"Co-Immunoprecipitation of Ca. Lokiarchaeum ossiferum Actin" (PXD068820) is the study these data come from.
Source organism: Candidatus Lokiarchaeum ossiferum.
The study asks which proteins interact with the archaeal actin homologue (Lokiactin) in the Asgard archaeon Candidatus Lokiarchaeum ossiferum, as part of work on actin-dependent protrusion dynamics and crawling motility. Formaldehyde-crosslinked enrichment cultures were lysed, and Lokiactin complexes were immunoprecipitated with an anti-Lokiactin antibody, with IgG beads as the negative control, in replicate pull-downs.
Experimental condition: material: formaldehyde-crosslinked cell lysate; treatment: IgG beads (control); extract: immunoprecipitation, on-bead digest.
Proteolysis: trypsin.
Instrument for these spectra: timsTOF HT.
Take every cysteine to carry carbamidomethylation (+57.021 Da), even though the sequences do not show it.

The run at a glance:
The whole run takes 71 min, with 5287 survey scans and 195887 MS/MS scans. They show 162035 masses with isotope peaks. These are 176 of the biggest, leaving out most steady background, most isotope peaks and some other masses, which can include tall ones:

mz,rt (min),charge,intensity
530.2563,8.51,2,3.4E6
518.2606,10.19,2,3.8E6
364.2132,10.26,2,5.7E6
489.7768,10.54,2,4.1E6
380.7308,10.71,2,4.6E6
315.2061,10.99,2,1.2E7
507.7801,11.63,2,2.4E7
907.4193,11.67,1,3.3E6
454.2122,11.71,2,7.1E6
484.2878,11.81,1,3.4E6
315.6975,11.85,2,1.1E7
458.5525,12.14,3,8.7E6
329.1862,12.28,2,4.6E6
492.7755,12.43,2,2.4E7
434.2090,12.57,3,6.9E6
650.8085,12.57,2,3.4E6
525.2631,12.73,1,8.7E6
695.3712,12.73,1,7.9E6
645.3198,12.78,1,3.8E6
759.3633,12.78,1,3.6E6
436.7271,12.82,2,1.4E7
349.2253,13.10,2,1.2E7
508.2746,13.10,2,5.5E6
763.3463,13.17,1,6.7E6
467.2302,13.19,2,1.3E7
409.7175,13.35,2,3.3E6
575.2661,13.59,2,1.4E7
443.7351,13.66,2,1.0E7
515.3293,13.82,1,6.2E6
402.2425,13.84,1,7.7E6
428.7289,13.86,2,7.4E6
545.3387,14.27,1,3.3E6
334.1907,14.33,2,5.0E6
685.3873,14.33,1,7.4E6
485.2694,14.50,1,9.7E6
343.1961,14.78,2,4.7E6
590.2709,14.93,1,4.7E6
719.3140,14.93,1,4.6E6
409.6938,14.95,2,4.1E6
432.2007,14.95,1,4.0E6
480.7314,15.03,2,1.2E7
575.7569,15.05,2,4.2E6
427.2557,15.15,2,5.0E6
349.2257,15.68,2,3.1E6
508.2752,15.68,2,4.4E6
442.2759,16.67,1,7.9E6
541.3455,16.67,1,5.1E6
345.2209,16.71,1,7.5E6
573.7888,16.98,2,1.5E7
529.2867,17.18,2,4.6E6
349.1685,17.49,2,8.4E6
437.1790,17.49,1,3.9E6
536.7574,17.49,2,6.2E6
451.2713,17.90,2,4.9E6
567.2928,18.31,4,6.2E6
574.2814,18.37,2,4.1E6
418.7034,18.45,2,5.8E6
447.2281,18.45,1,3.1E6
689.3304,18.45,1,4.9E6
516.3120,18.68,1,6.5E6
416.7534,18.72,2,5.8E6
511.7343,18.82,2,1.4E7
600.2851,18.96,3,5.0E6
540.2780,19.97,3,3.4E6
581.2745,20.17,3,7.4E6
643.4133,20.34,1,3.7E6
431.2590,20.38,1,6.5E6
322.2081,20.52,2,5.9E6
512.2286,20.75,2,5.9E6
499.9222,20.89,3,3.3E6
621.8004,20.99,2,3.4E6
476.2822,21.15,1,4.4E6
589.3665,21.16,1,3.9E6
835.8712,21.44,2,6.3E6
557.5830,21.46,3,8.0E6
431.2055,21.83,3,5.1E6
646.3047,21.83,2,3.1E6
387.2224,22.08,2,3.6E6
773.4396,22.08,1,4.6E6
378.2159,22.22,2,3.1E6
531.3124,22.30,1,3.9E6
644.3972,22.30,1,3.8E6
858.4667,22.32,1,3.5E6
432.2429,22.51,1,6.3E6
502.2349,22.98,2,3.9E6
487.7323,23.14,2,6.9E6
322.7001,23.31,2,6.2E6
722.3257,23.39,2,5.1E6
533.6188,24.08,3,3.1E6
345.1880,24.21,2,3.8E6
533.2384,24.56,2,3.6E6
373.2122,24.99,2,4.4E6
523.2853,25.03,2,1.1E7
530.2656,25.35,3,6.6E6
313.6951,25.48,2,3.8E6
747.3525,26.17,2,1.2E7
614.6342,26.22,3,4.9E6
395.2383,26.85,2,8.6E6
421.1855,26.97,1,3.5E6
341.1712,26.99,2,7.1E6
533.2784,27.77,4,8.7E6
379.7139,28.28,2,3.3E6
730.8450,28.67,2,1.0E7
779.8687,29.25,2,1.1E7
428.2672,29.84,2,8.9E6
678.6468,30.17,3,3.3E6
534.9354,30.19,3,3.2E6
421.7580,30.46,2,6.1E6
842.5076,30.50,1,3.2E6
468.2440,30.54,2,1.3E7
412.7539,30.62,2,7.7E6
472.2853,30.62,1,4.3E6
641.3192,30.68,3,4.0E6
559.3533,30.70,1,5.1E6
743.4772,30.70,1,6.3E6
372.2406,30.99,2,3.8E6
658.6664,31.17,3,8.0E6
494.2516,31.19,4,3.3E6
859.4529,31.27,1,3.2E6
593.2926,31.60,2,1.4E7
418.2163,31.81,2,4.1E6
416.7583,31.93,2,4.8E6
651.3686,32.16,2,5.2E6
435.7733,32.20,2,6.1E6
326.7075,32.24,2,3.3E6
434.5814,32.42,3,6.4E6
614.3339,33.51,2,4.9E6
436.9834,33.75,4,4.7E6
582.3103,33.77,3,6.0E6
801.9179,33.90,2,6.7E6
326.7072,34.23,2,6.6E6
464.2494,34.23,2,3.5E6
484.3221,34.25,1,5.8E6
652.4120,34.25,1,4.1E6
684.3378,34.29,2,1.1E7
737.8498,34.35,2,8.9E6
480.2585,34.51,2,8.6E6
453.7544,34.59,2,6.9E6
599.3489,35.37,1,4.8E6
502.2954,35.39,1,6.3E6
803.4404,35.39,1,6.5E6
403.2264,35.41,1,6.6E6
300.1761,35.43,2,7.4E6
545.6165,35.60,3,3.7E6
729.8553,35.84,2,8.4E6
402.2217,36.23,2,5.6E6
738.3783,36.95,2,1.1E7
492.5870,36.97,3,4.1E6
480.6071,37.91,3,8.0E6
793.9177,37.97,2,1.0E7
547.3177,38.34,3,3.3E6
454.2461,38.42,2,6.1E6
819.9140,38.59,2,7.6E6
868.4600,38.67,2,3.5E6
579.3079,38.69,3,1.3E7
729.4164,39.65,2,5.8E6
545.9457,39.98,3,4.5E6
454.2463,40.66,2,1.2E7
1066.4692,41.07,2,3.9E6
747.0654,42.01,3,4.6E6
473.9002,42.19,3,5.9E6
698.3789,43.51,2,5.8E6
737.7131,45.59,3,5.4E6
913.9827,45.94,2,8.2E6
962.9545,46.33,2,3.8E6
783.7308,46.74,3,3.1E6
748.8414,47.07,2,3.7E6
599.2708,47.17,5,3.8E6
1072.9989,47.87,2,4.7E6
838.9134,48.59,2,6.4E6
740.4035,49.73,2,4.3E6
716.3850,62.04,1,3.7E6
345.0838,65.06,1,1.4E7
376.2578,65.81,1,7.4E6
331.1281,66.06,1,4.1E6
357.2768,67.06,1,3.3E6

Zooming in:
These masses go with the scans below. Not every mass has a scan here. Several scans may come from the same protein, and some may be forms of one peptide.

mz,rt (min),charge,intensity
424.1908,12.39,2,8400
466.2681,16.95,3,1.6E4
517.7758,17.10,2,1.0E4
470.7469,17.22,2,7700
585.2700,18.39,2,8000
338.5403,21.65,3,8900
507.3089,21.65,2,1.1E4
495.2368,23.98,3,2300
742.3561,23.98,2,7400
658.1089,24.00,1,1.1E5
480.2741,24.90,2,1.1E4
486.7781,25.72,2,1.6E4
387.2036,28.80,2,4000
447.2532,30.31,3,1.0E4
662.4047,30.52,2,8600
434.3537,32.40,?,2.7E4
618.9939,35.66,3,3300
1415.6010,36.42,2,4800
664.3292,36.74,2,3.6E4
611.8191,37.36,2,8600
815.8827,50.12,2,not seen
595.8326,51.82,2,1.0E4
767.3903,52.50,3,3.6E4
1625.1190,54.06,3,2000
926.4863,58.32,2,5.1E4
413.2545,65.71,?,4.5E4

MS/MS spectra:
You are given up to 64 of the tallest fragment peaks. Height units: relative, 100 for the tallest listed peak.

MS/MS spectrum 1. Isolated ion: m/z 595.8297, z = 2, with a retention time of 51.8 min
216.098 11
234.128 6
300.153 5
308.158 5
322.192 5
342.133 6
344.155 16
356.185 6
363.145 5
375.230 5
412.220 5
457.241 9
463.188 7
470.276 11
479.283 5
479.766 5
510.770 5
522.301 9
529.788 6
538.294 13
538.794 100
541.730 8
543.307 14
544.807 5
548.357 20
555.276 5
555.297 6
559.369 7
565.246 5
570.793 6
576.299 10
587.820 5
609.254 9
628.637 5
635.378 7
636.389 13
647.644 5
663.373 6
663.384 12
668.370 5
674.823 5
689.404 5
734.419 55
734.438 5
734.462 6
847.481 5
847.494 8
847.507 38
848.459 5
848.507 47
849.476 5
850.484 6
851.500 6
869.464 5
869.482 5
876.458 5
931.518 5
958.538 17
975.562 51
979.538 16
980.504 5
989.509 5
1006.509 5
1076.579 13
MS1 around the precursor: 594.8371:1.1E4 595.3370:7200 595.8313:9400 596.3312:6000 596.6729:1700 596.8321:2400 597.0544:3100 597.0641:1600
Candidates:
#1 SQQLADILFR (99%)
Source protein: 2-amino-3-ketobutyrate coenzyme A ligase (NEF87_000165, A0ABY6HKG1)
Fragment assignments:
m/z 216.10: b2
m/z 300.15: int. LAD
m/z 322.19: y2
m/z 344.16: b3
m/z 457.24: b4
m/z 479.28: y8-H2O 2+
m/z 479.77: y8-NH3 2+
m/z 543.31: y9-H2O 2+
m/z 548.36: y4
m/z 663.38: y5
m/z 734.42: y6
m/z 847.51: y7
m/z 869.46: b8
m/z 958.54: y8-NH3
m/z 975.56: y8

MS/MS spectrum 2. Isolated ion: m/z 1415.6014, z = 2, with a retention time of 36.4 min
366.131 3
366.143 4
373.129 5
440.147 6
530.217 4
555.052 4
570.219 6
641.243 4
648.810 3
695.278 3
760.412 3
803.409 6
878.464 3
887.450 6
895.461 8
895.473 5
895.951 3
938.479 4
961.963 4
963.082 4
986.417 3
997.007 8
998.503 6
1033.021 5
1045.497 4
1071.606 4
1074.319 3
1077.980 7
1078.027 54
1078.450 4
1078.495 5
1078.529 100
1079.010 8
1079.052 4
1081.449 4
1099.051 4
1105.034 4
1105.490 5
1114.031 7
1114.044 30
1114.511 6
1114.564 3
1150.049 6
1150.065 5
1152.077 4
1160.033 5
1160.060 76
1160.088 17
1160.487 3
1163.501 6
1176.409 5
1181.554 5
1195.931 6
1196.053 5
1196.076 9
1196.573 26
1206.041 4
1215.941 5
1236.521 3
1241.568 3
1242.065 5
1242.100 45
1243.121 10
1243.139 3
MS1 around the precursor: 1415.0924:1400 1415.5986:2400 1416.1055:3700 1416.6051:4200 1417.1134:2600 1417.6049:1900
Candidates: no peptide assigned

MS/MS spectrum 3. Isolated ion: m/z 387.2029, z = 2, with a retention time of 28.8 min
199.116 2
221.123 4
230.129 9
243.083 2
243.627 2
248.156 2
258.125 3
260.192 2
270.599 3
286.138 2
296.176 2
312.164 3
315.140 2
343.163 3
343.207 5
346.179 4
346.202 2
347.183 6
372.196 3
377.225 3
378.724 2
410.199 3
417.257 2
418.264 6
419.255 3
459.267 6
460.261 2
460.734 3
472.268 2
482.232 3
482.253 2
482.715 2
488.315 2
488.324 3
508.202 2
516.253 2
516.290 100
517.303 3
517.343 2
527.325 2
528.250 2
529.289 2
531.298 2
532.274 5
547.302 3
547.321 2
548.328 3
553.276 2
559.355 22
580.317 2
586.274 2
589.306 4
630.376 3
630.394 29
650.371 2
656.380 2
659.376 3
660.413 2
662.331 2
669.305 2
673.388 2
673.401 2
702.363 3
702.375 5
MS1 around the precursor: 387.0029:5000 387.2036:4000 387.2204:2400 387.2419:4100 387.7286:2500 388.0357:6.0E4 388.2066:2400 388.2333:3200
Candidates:
#1 AWGIGNR (25%)
Source protein: Glutamine synthetase (NEF87_001499, A0ABY6HRL2), if the peptide is right
Fragment assignments:
m/z 230.13: a2
m/z 258.13: b2
m/z 315.14: b3
m/z 346.18: y3
m/z 459.27: y4
m/z 516.29: y5
m/z 702.36: y6

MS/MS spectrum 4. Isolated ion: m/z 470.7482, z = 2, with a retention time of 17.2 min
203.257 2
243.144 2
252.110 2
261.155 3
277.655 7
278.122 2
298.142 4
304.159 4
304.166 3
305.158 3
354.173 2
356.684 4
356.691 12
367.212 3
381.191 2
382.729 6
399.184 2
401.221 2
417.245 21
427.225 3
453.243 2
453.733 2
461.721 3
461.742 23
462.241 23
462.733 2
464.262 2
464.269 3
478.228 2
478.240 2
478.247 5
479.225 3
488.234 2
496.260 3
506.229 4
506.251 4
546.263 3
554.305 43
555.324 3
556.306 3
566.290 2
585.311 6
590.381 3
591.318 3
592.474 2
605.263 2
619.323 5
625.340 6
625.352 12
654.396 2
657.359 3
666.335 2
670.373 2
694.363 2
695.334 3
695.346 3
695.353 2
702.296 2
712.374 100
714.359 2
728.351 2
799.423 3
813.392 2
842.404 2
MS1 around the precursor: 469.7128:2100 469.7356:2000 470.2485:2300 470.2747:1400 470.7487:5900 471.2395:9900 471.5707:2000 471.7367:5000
Candidates:
#1 EVSAHLER (99%)
Source protein: HEAT repeat domain-containing protein (NEF87_004405, A0ABY6HX82)
Fragment assignments:
m/z 277.66: y4 2+
m/z 298.14: b3-H2O
m/z 304.16: y2
m/z 304.17: y5-H2O 2+
m/z 356.69: y6 2+
m/z 417.25: y3
m/z 461.74: p-H2O 2+
m/z 462.24: p-H2O 2+ M+1
m/z 506.23: b5-H2O
m/z 554.31: y4
m/z 619.32: b6-H2O
m/z 625.34: y5
m/z 694.36: y6-H2O
m/z 695.35: y6-NH3
m/z 712.37: y6

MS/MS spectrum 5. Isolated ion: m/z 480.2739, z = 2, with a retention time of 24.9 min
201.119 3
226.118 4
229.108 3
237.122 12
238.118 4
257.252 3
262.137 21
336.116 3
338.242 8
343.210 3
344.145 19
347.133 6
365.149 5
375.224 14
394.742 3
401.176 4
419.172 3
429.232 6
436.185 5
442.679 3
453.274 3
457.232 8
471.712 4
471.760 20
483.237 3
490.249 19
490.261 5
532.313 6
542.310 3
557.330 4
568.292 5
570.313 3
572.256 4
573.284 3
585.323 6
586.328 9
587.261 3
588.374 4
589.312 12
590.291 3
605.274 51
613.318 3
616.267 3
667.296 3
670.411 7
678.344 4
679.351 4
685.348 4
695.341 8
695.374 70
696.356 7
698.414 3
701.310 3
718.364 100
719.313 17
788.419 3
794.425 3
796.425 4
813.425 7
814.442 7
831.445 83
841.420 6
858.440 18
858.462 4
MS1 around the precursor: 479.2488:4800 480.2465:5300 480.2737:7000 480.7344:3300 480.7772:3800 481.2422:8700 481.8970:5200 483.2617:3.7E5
Candidates:
#1 KIIDDIDK (99%)
Source protein: HTH asnC-type domain-containing protein (NEF87_001334, A0ABY6HR49)
Fragment assignments:
m/z 262.14: y2
m/z 338.24: b3-NH3
m/z 344.15: int. IDD
m/z 375.22: y3
m/z 453.27: b4-NH3
m/z 471.76: p-NH3 2+
m/z 490.25: y4
m/z 557.33: a5
m/z 568.29: b5-NH3
m/z 585.32: b5
m/z 587.26: y5-H2O
m/z 605.27: y5
m/z 670.41: a6
m/z 698.41: b6
m/z 718.36: y6
m/z 813.43: b7
m/z 831.45: y7

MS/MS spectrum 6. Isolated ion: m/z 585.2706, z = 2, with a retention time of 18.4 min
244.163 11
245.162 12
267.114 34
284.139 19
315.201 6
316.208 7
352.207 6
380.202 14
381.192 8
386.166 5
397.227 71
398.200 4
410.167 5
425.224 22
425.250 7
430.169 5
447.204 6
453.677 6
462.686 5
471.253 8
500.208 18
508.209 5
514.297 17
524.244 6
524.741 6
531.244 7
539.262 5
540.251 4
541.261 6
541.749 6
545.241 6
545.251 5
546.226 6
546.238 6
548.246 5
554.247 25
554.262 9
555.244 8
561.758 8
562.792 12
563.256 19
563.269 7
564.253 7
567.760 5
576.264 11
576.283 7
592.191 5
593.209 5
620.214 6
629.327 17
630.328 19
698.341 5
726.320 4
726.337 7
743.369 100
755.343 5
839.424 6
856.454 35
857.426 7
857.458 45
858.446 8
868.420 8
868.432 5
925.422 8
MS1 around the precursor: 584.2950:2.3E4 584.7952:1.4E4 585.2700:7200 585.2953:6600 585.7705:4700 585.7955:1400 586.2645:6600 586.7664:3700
Candidates: none found

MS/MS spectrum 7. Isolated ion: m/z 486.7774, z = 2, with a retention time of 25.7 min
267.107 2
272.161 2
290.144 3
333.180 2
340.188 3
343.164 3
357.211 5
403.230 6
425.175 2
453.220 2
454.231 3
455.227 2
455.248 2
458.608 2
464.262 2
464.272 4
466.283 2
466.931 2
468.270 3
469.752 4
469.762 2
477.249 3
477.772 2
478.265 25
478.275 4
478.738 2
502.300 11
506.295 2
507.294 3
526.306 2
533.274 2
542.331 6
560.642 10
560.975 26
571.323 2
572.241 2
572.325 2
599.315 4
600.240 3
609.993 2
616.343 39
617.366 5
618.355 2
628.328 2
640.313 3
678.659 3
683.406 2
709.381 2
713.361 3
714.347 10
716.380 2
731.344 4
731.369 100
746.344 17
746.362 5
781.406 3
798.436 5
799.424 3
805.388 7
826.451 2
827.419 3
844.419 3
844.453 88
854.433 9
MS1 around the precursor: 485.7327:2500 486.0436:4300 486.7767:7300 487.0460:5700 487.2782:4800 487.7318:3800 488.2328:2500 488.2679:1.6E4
Candidates:
#1 KLDNVLDR (99%)
Source protein: HTH asnC-type domain-containing protein (NEF87_001334, A0ABY6HR49)
Fragment assignments:
m/z 290.14: y2
m/z 340.19: b3-NH3
m/z 343.16: int. LDN
m/z 357.21: b3
m/z 403.23: y3
m/z 454.23: b4-NH3
m/z 477.77: p-H2O 2+
m/z 478.27: p-NH3 2+
m/z 502.30: y4
m/z 599.32: y5-NH3
m/z 616.34: y5
m/z 683.41: b6
m/z 713.36: y6-H2O
m/z 714.35: y6-NH3
m/z 731.37: y6
m/z 781.41: b7-NH3
m/z 798.44: b7
m/z 826.45: y7-H2O
m/z 827.42: y7-NH3
m/z 844.45: y7

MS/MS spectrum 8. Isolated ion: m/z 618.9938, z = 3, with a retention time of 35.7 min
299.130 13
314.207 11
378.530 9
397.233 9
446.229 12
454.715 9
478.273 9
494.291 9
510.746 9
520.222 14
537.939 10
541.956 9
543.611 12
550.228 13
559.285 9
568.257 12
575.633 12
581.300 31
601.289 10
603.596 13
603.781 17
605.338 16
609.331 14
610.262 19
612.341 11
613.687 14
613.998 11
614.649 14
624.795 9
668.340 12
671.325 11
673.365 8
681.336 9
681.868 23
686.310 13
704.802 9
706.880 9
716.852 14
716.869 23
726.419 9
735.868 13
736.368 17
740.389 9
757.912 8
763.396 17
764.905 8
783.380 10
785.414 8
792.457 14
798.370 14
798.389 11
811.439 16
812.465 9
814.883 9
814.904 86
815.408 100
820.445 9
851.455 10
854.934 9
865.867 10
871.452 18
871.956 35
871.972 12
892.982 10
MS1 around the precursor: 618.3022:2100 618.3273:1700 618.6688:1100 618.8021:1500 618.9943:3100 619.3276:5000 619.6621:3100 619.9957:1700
Candidates:
#1 ILSAHRNPDELDAYIK (99%)
Source protein: N5-carboxyaminoimidazole ribonucleotide mutase (purE, A0ABY6HVJ9)
Fragment assignments:
m/z 314.21: b3
m/z 494.29: y4
m/z 581.30: y15 3+
m/z 609.33: y5
m/z 681.34: b12 2+
m/z 716.87: b13 2+
m/z 735.87: y12 2+
m/z 736.37: y12 2+ M+1
m/z 792.46: b7
m/z 798.39: b14 2+
m/z 814.90: y14 2+
m/z 815.41: y14 2+ M+1
m/z 851.46: y7
m/z 854.93: b15 2+
m/z 871.45: y15 2+
m/z 871.96: y15 2+ M+1

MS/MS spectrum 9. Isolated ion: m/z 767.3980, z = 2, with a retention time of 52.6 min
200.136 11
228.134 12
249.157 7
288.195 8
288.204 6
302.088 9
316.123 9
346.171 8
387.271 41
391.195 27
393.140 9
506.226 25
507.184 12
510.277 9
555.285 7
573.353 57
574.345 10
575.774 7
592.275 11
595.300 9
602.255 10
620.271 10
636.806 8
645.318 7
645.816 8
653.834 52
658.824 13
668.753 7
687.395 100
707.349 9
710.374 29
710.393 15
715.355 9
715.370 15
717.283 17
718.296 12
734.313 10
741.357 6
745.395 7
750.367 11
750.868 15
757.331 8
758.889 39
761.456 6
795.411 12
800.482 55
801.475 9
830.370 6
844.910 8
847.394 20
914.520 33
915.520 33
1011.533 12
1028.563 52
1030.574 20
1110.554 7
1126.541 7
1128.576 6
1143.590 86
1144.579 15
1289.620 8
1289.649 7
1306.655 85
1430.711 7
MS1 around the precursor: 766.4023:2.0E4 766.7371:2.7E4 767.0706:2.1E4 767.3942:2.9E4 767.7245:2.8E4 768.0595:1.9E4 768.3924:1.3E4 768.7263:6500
Candidates:
#1 NLYDNNLNWVIR (99%)
Source protein: 2-amino-3-ketobutyrate coenzyme A ligase (NEF87_000165, A0ABY6HKG1)
Fragment assignments:
m/z 200.14: a2
m/z 228.13: b2
m/z 288.20: y2
m/z 387.27: y3
m/z 391.20: b3
m/z 393.14: int. YDN
m/z 506.23: b4
m/z 507.18: int. YDNN
m/z 573.35: y4
m/z 592.28: a5
m/z 602.26: b5-H2O
m/z 620.27: b5
m/z 645.32: y10-NH3 2+
m/z 645.82: y10-NH3 2+ M+1
m/z 653.83: y10 2+
m/z 687.40: y5
m/z 710.37: y11 2+
m/z 717.28: b6-NH3
m/z 734.31: b6
m/z 758.89: p-NH3 2+
m/z 800.48: y6
m/z 830.37: b7-NH3
m/z 847.39: b7
m/z 914.52: y7
m/z 915.52: y7 M+1
m/z 1011.53: y8-NH3
m/z 1028.56: y8
m/z 1143.59: y9
m/z 1289.62: y10-NH3
m/z 1306.66: y10

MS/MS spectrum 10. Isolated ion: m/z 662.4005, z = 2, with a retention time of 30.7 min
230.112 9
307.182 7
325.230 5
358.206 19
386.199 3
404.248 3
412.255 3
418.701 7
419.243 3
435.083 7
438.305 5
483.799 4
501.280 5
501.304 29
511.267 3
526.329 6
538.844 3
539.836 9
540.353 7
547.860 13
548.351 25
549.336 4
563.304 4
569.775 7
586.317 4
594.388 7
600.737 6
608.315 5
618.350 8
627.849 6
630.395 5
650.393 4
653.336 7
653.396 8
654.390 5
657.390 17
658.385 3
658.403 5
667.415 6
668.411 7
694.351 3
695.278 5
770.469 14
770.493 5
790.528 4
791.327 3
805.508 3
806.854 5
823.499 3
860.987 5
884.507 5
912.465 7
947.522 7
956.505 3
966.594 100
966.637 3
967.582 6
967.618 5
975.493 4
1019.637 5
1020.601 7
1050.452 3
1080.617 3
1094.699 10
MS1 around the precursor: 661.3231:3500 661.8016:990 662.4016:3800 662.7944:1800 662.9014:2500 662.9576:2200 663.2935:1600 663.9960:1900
Candidates:
#1 TQKPVIGVPVSAK (99%)
Source protein: N5-carboxyaminoimidazole ribonucleotide mutase (purE, A0ABY6HVJ9)
Fragment assignments:
m/z 230.11: b2
m/z 358.21: b3
m/z 404.25: y4
m/z 412.26: b8 2+
m/z 438.31: int. KPVI
m/z 483.80: y10 2+
m/z 501.30: y5
m/z 538.84: y11-H2O 2+
m/z 547.86: y11 2+
m/z 650.39: b6-NH3
m/z 653.40: p-H2O 2+
m/z 657.39: y7
m/z 667.42: b6
m/z 770.47: y8
m/z 805.51: b8-H2O
m/z 823.50: b8
m/z 966.59: y10
m/z 1019.64: b10
m/z 1094.70: y11

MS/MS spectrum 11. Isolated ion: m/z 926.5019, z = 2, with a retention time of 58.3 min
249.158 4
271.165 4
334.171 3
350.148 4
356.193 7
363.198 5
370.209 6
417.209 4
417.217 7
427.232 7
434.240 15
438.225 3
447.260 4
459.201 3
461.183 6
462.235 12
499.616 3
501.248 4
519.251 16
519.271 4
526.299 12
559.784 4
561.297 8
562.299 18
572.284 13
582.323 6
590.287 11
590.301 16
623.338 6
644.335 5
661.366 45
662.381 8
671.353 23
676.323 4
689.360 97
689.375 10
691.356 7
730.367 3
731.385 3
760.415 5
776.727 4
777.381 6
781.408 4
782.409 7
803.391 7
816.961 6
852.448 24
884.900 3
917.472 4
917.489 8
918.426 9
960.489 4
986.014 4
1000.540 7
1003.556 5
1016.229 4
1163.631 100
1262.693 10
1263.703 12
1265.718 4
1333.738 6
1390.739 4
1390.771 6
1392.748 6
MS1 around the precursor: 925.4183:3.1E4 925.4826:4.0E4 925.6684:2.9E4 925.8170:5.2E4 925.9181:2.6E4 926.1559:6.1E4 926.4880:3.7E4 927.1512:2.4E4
Candidates:
#1 YGLGAGAVPTIAGTFDLTK (90%)
Source protein: 2-amino-3-ketobutyrate coenzyme A ligase (NEF87_000165, A0ABY6HKG1)
Fragment assignments:
m/z 334.17: b3
m/z 434.24: a5
m/z 462.24: b5
m/z 501.25: b6-H2O
m/z 519.25: b6
m/z 562.30: a7
m/z 572.28: b7-H2O
m/z 582.32: y11 2+
m/z 590.29: b7
m/z 623.34: y5
m/z 661.37: a8
m/z 671.35: b8-H2O
m/z 689.36: b8
m/z 781.41: y7
m/z 852.45: y8
m/z 917.49: p-H2O 2+
m/z 1000.54: b11
m/z 1163.63: y11
m/z 1262.69: y12
m/z 1263.70: y12 M+1
m/z 1333.74: y13
m/z 1390.77: y14

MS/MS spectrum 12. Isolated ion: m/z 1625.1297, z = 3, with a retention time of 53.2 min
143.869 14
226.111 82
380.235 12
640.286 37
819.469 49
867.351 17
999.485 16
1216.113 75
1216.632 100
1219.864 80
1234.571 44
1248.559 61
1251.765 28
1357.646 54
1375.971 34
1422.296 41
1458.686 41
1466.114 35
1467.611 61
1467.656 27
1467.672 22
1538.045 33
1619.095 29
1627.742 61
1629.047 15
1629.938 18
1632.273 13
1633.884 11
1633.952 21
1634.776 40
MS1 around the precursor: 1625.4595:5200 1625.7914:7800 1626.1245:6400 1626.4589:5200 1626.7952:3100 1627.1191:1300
Candidates: unassigned

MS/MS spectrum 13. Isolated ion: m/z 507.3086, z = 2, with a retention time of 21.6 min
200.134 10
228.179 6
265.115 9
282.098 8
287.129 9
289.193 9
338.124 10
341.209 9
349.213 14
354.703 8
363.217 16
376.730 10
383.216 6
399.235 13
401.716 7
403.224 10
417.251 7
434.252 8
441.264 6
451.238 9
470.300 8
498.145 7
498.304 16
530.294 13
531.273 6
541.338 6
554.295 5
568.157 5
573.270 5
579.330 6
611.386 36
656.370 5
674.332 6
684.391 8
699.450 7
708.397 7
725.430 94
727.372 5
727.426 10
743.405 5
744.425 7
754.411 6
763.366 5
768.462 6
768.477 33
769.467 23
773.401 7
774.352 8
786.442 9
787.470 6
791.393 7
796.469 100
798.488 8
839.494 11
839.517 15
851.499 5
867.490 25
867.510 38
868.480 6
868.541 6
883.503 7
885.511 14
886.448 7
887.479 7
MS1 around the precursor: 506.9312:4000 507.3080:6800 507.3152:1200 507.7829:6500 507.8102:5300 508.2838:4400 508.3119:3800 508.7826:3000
Candidates:
#1 IREVLNAAK (99%)
Source protein: Uncharacterized protein (NEF87_004594, A0ABY6HXQ7)
Fragment assignments:
m/z 354.70: b6-NH3 2+
m/z 363.22: b6 2+
m/z 399.24: b3
m/z 403.22: y4
m/z 434.25: b8 2+
m/z 498.30: b4
m/z 611.39: b5
m/z 708.40: b6-NH3
m/z 725.43: b6
m/z 744.43: y7
m/z 768.48: a7
m/z 796.47: b7
m/z 867.51: b8
m/z 883.50: y8-NH3

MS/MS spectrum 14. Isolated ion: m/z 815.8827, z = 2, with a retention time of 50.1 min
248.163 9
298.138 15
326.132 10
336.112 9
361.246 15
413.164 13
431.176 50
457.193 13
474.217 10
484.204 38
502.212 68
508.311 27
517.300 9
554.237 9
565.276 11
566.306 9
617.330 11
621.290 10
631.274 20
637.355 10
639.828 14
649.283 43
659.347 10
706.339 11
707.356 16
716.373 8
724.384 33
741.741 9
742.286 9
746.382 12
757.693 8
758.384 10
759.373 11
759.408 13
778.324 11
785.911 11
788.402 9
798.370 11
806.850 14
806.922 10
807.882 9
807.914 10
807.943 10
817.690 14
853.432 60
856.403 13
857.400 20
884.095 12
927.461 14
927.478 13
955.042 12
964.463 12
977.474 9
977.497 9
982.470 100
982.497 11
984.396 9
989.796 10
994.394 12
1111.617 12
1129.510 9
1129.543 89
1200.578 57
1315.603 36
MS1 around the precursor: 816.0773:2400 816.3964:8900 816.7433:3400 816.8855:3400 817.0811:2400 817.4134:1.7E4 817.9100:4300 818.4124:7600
Candidates:
#1 DSLDAFEESEFITK (99%)
Source protein: Glutamine synthetase (NEF87_001499, A0ABY6HRL2)
Fragment assignments:
m/z 248.16: y2
m/z 298.14: b3-H2O
m/z 361.25: y3
m/z 413.16: b4-H2O
m/z 431.18: b4
m/z 474.22: a5
m/z 484.20: b5-H2O
m/z 502.21: b5
m/z 508.31: y4
m/z 565.28: y9 2+
m/z 621.29: a6
m/z 631.27: b6-H2O
m/z 637.36: y5
m/z 649.28: b6
m/z 706.34: y12-NH3 2+
m/z 707.36: y6-NH3
m/z 724.38: y6
m/z 778.32: b7
m/z 853.43: y7
m/z 964.46: y8-H2O
m/z 982.47: y8
m/z 994.39: b9
m/z 1129.54: y9
m/z 1200.58: y10
m/z 1315.60: y11

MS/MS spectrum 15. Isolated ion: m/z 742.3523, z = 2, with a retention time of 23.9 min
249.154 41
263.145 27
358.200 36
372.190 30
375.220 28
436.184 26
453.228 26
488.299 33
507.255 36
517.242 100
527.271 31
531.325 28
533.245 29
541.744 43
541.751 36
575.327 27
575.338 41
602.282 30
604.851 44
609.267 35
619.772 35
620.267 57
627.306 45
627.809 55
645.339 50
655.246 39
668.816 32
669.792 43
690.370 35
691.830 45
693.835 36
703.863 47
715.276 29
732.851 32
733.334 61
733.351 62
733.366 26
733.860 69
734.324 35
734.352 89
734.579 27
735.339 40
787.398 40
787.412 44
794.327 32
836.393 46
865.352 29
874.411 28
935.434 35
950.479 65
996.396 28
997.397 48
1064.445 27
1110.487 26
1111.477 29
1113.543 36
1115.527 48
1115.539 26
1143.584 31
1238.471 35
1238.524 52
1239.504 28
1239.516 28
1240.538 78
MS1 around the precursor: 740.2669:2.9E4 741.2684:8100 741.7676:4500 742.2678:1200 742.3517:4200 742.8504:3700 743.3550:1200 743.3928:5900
Candidates:
#1 TEYERDDSIEVK (98%)
Source protein: Tetratricopeptide repeat protein (NEF87_004616, A0ABY6I0I9)
Fragment assignments:
m/z 358.20: y3-NH3
m/z 375.22: y3
m/z 488.30: y4
m/z 575.34: y5
m/z 619.77: b10 2+
m/z 627.31: y10 2+
m/z 627.81: y10 2+ M+1
m/z 690.37: y6
m/z 691.83: y11 2+
m/z 733.35: p-H2O 2+
m/z 787.40: y7-H2O
m/z 794.33: b6
m/z 996.40: b8
m/z 1238.52: b10
m/z 1239.52: b10 M+1

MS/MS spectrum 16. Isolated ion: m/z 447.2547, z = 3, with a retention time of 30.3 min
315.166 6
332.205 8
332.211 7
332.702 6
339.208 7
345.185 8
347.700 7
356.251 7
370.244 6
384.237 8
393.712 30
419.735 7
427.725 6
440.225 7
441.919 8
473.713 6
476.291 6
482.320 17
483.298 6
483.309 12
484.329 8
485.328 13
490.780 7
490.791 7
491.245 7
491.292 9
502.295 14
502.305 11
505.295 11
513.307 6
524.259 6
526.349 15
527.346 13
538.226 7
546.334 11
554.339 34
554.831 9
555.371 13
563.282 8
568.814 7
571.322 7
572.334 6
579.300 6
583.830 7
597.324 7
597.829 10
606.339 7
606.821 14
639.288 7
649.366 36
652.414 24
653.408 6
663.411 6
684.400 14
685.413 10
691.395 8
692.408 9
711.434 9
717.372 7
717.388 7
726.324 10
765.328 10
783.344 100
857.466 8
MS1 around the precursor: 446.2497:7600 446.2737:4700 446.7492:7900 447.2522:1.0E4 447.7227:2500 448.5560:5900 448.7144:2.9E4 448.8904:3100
Candidates:
#1 GRGIVAHFGLQGK (99%)
Source protein: 2-amino-3-ketobutyrate coenzyme A ligase (NEF87_000165, A0ABY6HKG1)
Fragment assignments:
m/z 315.17: y3-NH3
m/z 384.24: b4
m/z 393.71: y7 2+
m/z 419.74: b8 2+
m/z 483.31: b5
m/z 502.30: y5
m/z 554.34: b6
m/z 568.81: b11 2+
m/z 597.32: b12 2+
m/z 597.83: b12 2+ M+1
m/z 649.37: y6
m/z 691.40: b7
m/z 857.47: y8

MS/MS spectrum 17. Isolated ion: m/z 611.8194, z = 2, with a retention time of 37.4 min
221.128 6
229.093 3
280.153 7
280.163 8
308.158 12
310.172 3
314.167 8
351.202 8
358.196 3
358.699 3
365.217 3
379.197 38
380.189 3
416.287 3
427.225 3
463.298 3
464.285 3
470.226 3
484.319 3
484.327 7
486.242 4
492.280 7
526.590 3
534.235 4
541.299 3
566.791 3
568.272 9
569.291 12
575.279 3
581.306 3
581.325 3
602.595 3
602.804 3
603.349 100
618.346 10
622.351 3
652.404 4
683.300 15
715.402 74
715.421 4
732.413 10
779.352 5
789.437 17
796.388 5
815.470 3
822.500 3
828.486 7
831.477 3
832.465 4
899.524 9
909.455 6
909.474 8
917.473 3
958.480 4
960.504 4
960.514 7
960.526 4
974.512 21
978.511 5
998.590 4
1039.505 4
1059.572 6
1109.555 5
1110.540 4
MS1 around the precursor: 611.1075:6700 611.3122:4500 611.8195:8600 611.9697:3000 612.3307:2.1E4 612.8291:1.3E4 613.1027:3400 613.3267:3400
Candidates:
#1 LAELLDSNGYK (90%)
Source protein: IFT52 GIFT domain-containing protein (NEF87_003477, A0ABY6HUI4)
Fragment assignments:
m/z 310.17: y2
m/z 314.17: b3
m/z 568.27: y5
m/z 602.80: p-H2O 2+
m/z 683.30: y6
m/z 779.35: y7-NH3
m/z 796.39: y7
m/z 909.47: y8
m/z 1109.56: y10

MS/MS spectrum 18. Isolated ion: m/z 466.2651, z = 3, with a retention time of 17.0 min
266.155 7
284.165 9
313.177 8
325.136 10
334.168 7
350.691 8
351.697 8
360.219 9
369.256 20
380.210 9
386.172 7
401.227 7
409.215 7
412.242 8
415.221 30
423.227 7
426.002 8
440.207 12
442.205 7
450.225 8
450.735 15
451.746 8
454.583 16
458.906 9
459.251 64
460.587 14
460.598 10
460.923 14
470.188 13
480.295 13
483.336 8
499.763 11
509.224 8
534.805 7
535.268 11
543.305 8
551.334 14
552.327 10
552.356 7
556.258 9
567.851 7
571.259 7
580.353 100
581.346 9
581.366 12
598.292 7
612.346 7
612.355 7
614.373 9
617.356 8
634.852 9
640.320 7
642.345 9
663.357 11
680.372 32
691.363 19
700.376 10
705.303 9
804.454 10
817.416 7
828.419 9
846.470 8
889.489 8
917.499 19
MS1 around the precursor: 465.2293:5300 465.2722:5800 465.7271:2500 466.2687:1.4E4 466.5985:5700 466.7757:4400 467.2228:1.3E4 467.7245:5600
Candidates:
#1 RLVPNHEAPVHK (90%)
Source protein: Glutamine synthetase (NEF87_001499, A0ABY6HRL2)
Fragment assignments:
m/z 369.26: b3
m/z 409.22: y7 2+
m/z 415.22: b7-NH3 2+
m/z 450.74: b8-NH3 2+
m/z 459.25: b8 2+
m/z 460.59: p-NH3 3+
m/z 460.92: p-NH3 3+ M+1
m/z 480.30: y4
m/z 551.33: y5
m/z 580.35: b5
m/z 663.36: y6-NH3
m/z 680.37: y6
m/z 700.38: b6-NH3
m/z 817.42: y7
m/z 846.47: b7
m/z 917.50: b8

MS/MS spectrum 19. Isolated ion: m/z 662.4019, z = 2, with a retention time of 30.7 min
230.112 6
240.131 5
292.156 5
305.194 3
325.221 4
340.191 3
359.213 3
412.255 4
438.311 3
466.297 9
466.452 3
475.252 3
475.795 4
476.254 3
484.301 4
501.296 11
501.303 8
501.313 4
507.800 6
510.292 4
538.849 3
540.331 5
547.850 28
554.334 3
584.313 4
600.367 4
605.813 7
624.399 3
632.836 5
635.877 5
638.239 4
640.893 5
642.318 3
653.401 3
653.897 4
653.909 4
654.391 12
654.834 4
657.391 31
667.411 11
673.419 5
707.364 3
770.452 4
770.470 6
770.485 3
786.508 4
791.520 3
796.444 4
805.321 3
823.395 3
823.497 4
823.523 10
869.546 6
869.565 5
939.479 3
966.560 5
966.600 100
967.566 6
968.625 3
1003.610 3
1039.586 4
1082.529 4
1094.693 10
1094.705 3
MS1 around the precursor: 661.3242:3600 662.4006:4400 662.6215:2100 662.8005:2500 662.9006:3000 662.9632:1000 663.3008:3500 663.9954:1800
The same precursor as scan 10 and at about the same time. The peaks in common include that scan's b8, b8 2+, y5, y7, y8, y10, y11 and y11 2+.
Candidates:
#1 TQKPVIGVPVSAK (99%)
Source protein: N5-carboxyaminoimidazole ribonucleotide mutase (purE, A0ABY6HVJ9)
Fragment assignments:
m/z 230.11: b2
m/z 325.22: int. KPV
m/z 412.26: b8 2+
m/z 501.30: y5
m/z 501.31: b10-H2O 2+
m/z 538.85: y11-H2O 2+
m/z 547.85: y11 2+
m/z 554.33: b5
m/z 600.37: y6
m/z 653.40: p-H2O 2+
m/z 653.90: p-NH3 2+
m/z 657.39: y7
m/z 667.41: b6
m/z 770.47: y8
m/z 823.50: b8
m/z 869.55: y9
m/z 966.60: y10
m/z 1094.69: y11

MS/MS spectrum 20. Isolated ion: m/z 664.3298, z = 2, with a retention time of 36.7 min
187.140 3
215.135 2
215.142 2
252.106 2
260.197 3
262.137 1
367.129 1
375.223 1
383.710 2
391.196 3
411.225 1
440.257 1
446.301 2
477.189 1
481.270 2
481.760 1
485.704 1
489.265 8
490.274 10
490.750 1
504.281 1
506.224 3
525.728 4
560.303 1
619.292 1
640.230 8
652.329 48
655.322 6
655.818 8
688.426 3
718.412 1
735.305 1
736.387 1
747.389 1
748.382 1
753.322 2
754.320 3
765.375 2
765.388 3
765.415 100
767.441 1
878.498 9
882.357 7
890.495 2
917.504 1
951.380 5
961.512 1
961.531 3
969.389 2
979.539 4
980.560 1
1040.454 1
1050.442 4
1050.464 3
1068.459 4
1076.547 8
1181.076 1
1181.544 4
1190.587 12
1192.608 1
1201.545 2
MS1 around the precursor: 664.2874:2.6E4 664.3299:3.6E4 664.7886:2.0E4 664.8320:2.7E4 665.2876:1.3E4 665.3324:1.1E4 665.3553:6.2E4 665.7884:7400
Candidates:
#1 HNDASDLESVLK (99%)
Source protein: 2-amino-3-ketobutyrate coenzyme A ligase (NEF87_000165, A0ABY6HKG1)
Fragment assignments:
m/z 252.11: b2
m/z 260.20: y2
m/z 367.13: b3
m/z 446.30: y4
m/z 481.27: y9 2+
m/z 525.73: b10-H2O 2+
m/z 640.23: b6
m/z 655.32: p-H2O 2+
m/z 655.82: p-NH3 2+
m/z 688.43: y6
m/z 735.31: b7-H2O
m/z 753.32: b7
m/z 882.36: b8
m/z 890.50: y8
m/z 951.38: b9-H2O
m/z 961.51: y9
m/z 969.39: b9
m/z 1050.44: b10-H2O
m/z 1068.46: b10
m/z 1076.55: y10
m/z 1181.54: b11
m/z 1190.59: y11

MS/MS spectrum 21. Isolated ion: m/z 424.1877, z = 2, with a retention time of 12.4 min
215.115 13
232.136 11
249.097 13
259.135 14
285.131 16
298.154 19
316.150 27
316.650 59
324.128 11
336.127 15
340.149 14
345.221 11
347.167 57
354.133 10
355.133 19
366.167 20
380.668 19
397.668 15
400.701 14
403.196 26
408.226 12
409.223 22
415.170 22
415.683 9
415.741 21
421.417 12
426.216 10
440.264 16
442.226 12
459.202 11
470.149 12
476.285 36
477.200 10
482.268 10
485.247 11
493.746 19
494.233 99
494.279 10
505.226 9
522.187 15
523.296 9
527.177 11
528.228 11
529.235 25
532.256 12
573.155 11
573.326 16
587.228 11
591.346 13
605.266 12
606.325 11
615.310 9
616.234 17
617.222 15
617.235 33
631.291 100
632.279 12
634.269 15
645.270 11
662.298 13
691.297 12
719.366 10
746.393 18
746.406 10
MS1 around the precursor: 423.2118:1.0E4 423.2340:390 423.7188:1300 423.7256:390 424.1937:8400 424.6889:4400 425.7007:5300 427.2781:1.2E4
Candidates:
#1 SEHFDGR (99%)
Source protein: HEAT repeat domain-containing protein (NEF87_004405, A0ABY6HX82)
Fragment assignments:
m/z 215.12: y2-NH3
m/z 232.14: y2
m/z 316.15: y5 2+
m/z 336.13: b3-H2O
m/z 347.17: y3
m/z 380.67: y6 2+
m/z 494.23: y4
m/z 616.23: b5
m/z 631.29: y5

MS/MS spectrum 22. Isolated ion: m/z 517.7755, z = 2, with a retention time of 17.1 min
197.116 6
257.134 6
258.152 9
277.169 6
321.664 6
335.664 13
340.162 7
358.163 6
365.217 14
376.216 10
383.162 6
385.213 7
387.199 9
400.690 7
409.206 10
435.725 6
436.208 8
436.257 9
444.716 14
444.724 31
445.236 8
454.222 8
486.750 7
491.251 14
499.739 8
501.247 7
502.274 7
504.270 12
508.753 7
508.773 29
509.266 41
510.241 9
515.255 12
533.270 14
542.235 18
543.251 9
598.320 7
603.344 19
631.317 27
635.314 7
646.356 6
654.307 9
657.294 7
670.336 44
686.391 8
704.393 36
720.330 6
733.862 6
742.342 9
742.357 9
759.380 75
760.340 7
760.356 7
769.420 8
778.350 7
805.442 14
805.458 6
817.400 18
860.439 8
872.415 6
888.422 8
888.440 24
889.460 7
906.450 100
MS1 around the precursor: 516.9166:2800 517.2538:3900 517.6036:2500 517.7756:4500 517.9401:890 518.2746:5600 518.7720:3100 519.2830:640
Candidates:
#1 KFQEHFAK (99%)
Source protein: 2-amino-3-ketobutyrate coenzyme A ligase (NEF87_000165, A0ABY6HKG1)
Fragment assignments:
m/z 335.66: b5 2+
m/z 365.22: y3
m/z 387.20: b3-NH3
m/z 400.69: b6-NH3 2+
m/z 409.21: b6 2+
m/z 436.21: b7-NH3 2+
m/z 444.72: b7 2+
m/z 502.27: y4
m/z 508.77: p-H2O 2+
m/z 509.27: p-NH3 2+
m/z 515.26: b4-H2O
m/z 533.27: b4
m/z 542.24: int. FQEH
m/z 631.32: y5
m/z 670.34: b5
m/z 742.36: y6-NH3
m/z 759.38: y6
m/z 817.40: b6
m/z 860.44: a7
m/z 888.44: b7
m/z 906.45: y7

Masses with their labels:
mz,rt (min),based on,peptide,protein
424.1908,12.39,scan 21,SEHFDGR,HEAT repeat domain-containing protein (A0ABY6HX82)
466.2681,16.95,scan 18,RLVPNHEAPVHK,Glutamine synthetase (A0ABY6HRL2)
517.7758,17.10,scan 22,KFQEHFAK,2-amino-3-ketobutyrate coenzyme A ligase (A0ABY6HKG1)
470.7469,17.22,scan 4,EVSAHLER,HEAT repeat domain-containing protein (A0ABY6HX82)
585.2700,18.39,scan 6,unassigned,-
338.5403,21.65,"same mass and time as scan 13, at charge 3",IREVLNAAK,Uncharacterized protein (A0ABY6HXQ7)
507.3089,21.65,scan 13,IREVLNAAK,Uncharacterized protein (A0ABY6HXQ7)
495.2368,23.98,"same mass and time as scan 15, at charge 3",TEYERDDSIEVK,Tetratricopeptide repeat protein (A0ABY6I0I9)
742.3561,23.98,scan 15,TEYERDDSIEVK,Tetratricopeptide repeat protein (A0ABY6I0I9)
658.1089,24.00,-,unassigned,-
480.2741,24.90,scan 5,KIIDDIDK,HTH asnC-type domain-containing protein (A0ABY6HR49)
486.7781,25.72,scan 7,KLDNVLDR,HTH asnC-type domain-containing protein (A0ABY6HR49)
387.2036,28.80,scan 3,AWGIGNR (only a guess),"Glutamine synthetase (A0ABY6HRL2), if the peptide is right"
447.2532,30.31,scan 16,GRGIVAHFGLQGK,2-amino-3-ketobutyrate coenzyme A ligase (A0ABY6HKG1)
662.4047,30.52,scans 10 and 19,TQKPVIGVPVSAK,purE
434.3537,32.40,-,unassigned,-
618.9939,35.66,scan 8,ILSAHRNPDELDAYIK,purE
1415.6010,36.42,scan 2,unassigned,-
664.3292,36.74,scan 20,HNDASDLESVLK,2-amino-3-ketobutyrate coenzyme A ligase (A0ABY6HKG1)
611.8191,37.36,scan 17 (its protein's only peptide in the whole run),LAELLDSNGYK,IFT52 GIFT domain-containing protein (A0ABY6HUI4) (rests on one peptide)
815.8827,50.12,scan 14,DSLDAFEESEFITK,Glutamine synthetase (A0ABY6HRL2)
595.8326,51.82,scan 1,SQQLADILFR,2-amino-3-ketobutyrate coenzyme A ligase (A0ABY6HKG1)
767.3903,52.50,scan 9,NLYDNNLNWVIR,2-amino-3-ketobutyrate coenzyme A ligase (A0ABY6HKG1)
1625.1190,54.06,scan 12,unassigned,-
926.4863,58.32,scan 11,YGLGAGAVPTIAGTFDLTK,2-amino-3-ketobutyrate coenzyme A ligase (A0ABY6HKG1)
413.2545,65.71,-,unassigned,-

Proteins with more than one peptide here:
- Scans 1, 9, 11, 16, 20 and 22: 6 peptides of 2-amino-3-ketobutyrate coenzyme A ligase (NEF87_000165, A0ABY6HKG1). These scans cover residues 15-26, 71-97, 154-165, 220-232 and 335-344 of its 395 residues.
- Scans 4 and 21: 2 peptides of HEAT repeat domain-containing protein (NEF87_004405, A0ABY6HX82). These scans cover residues 65-71 and 171-178 of its 337 residues.
- Scans 5 and 7: 2 peptides of HTH asnC-type domain-containing protein (NEF87_001334, A0ABY6HR49). These scans cover residues 5-12 and 115-122 of its 187 residues.
- Scans 8, 10 and 19: 2 peptides of N5-carboxyaminoimidazole ribonucleotide mutase (purE, A0ABY6HVJ9). These scans cover residues 35-50 and 75-87 of its 127 residues.
- Scans 14 and 18: 2 peptides of Glutamine synthetase (NEF87_001499, A0ABY6HRL2). These scans cover residues 282-293 and 377-390 of its 431 residues. Scan 3 may belong here too.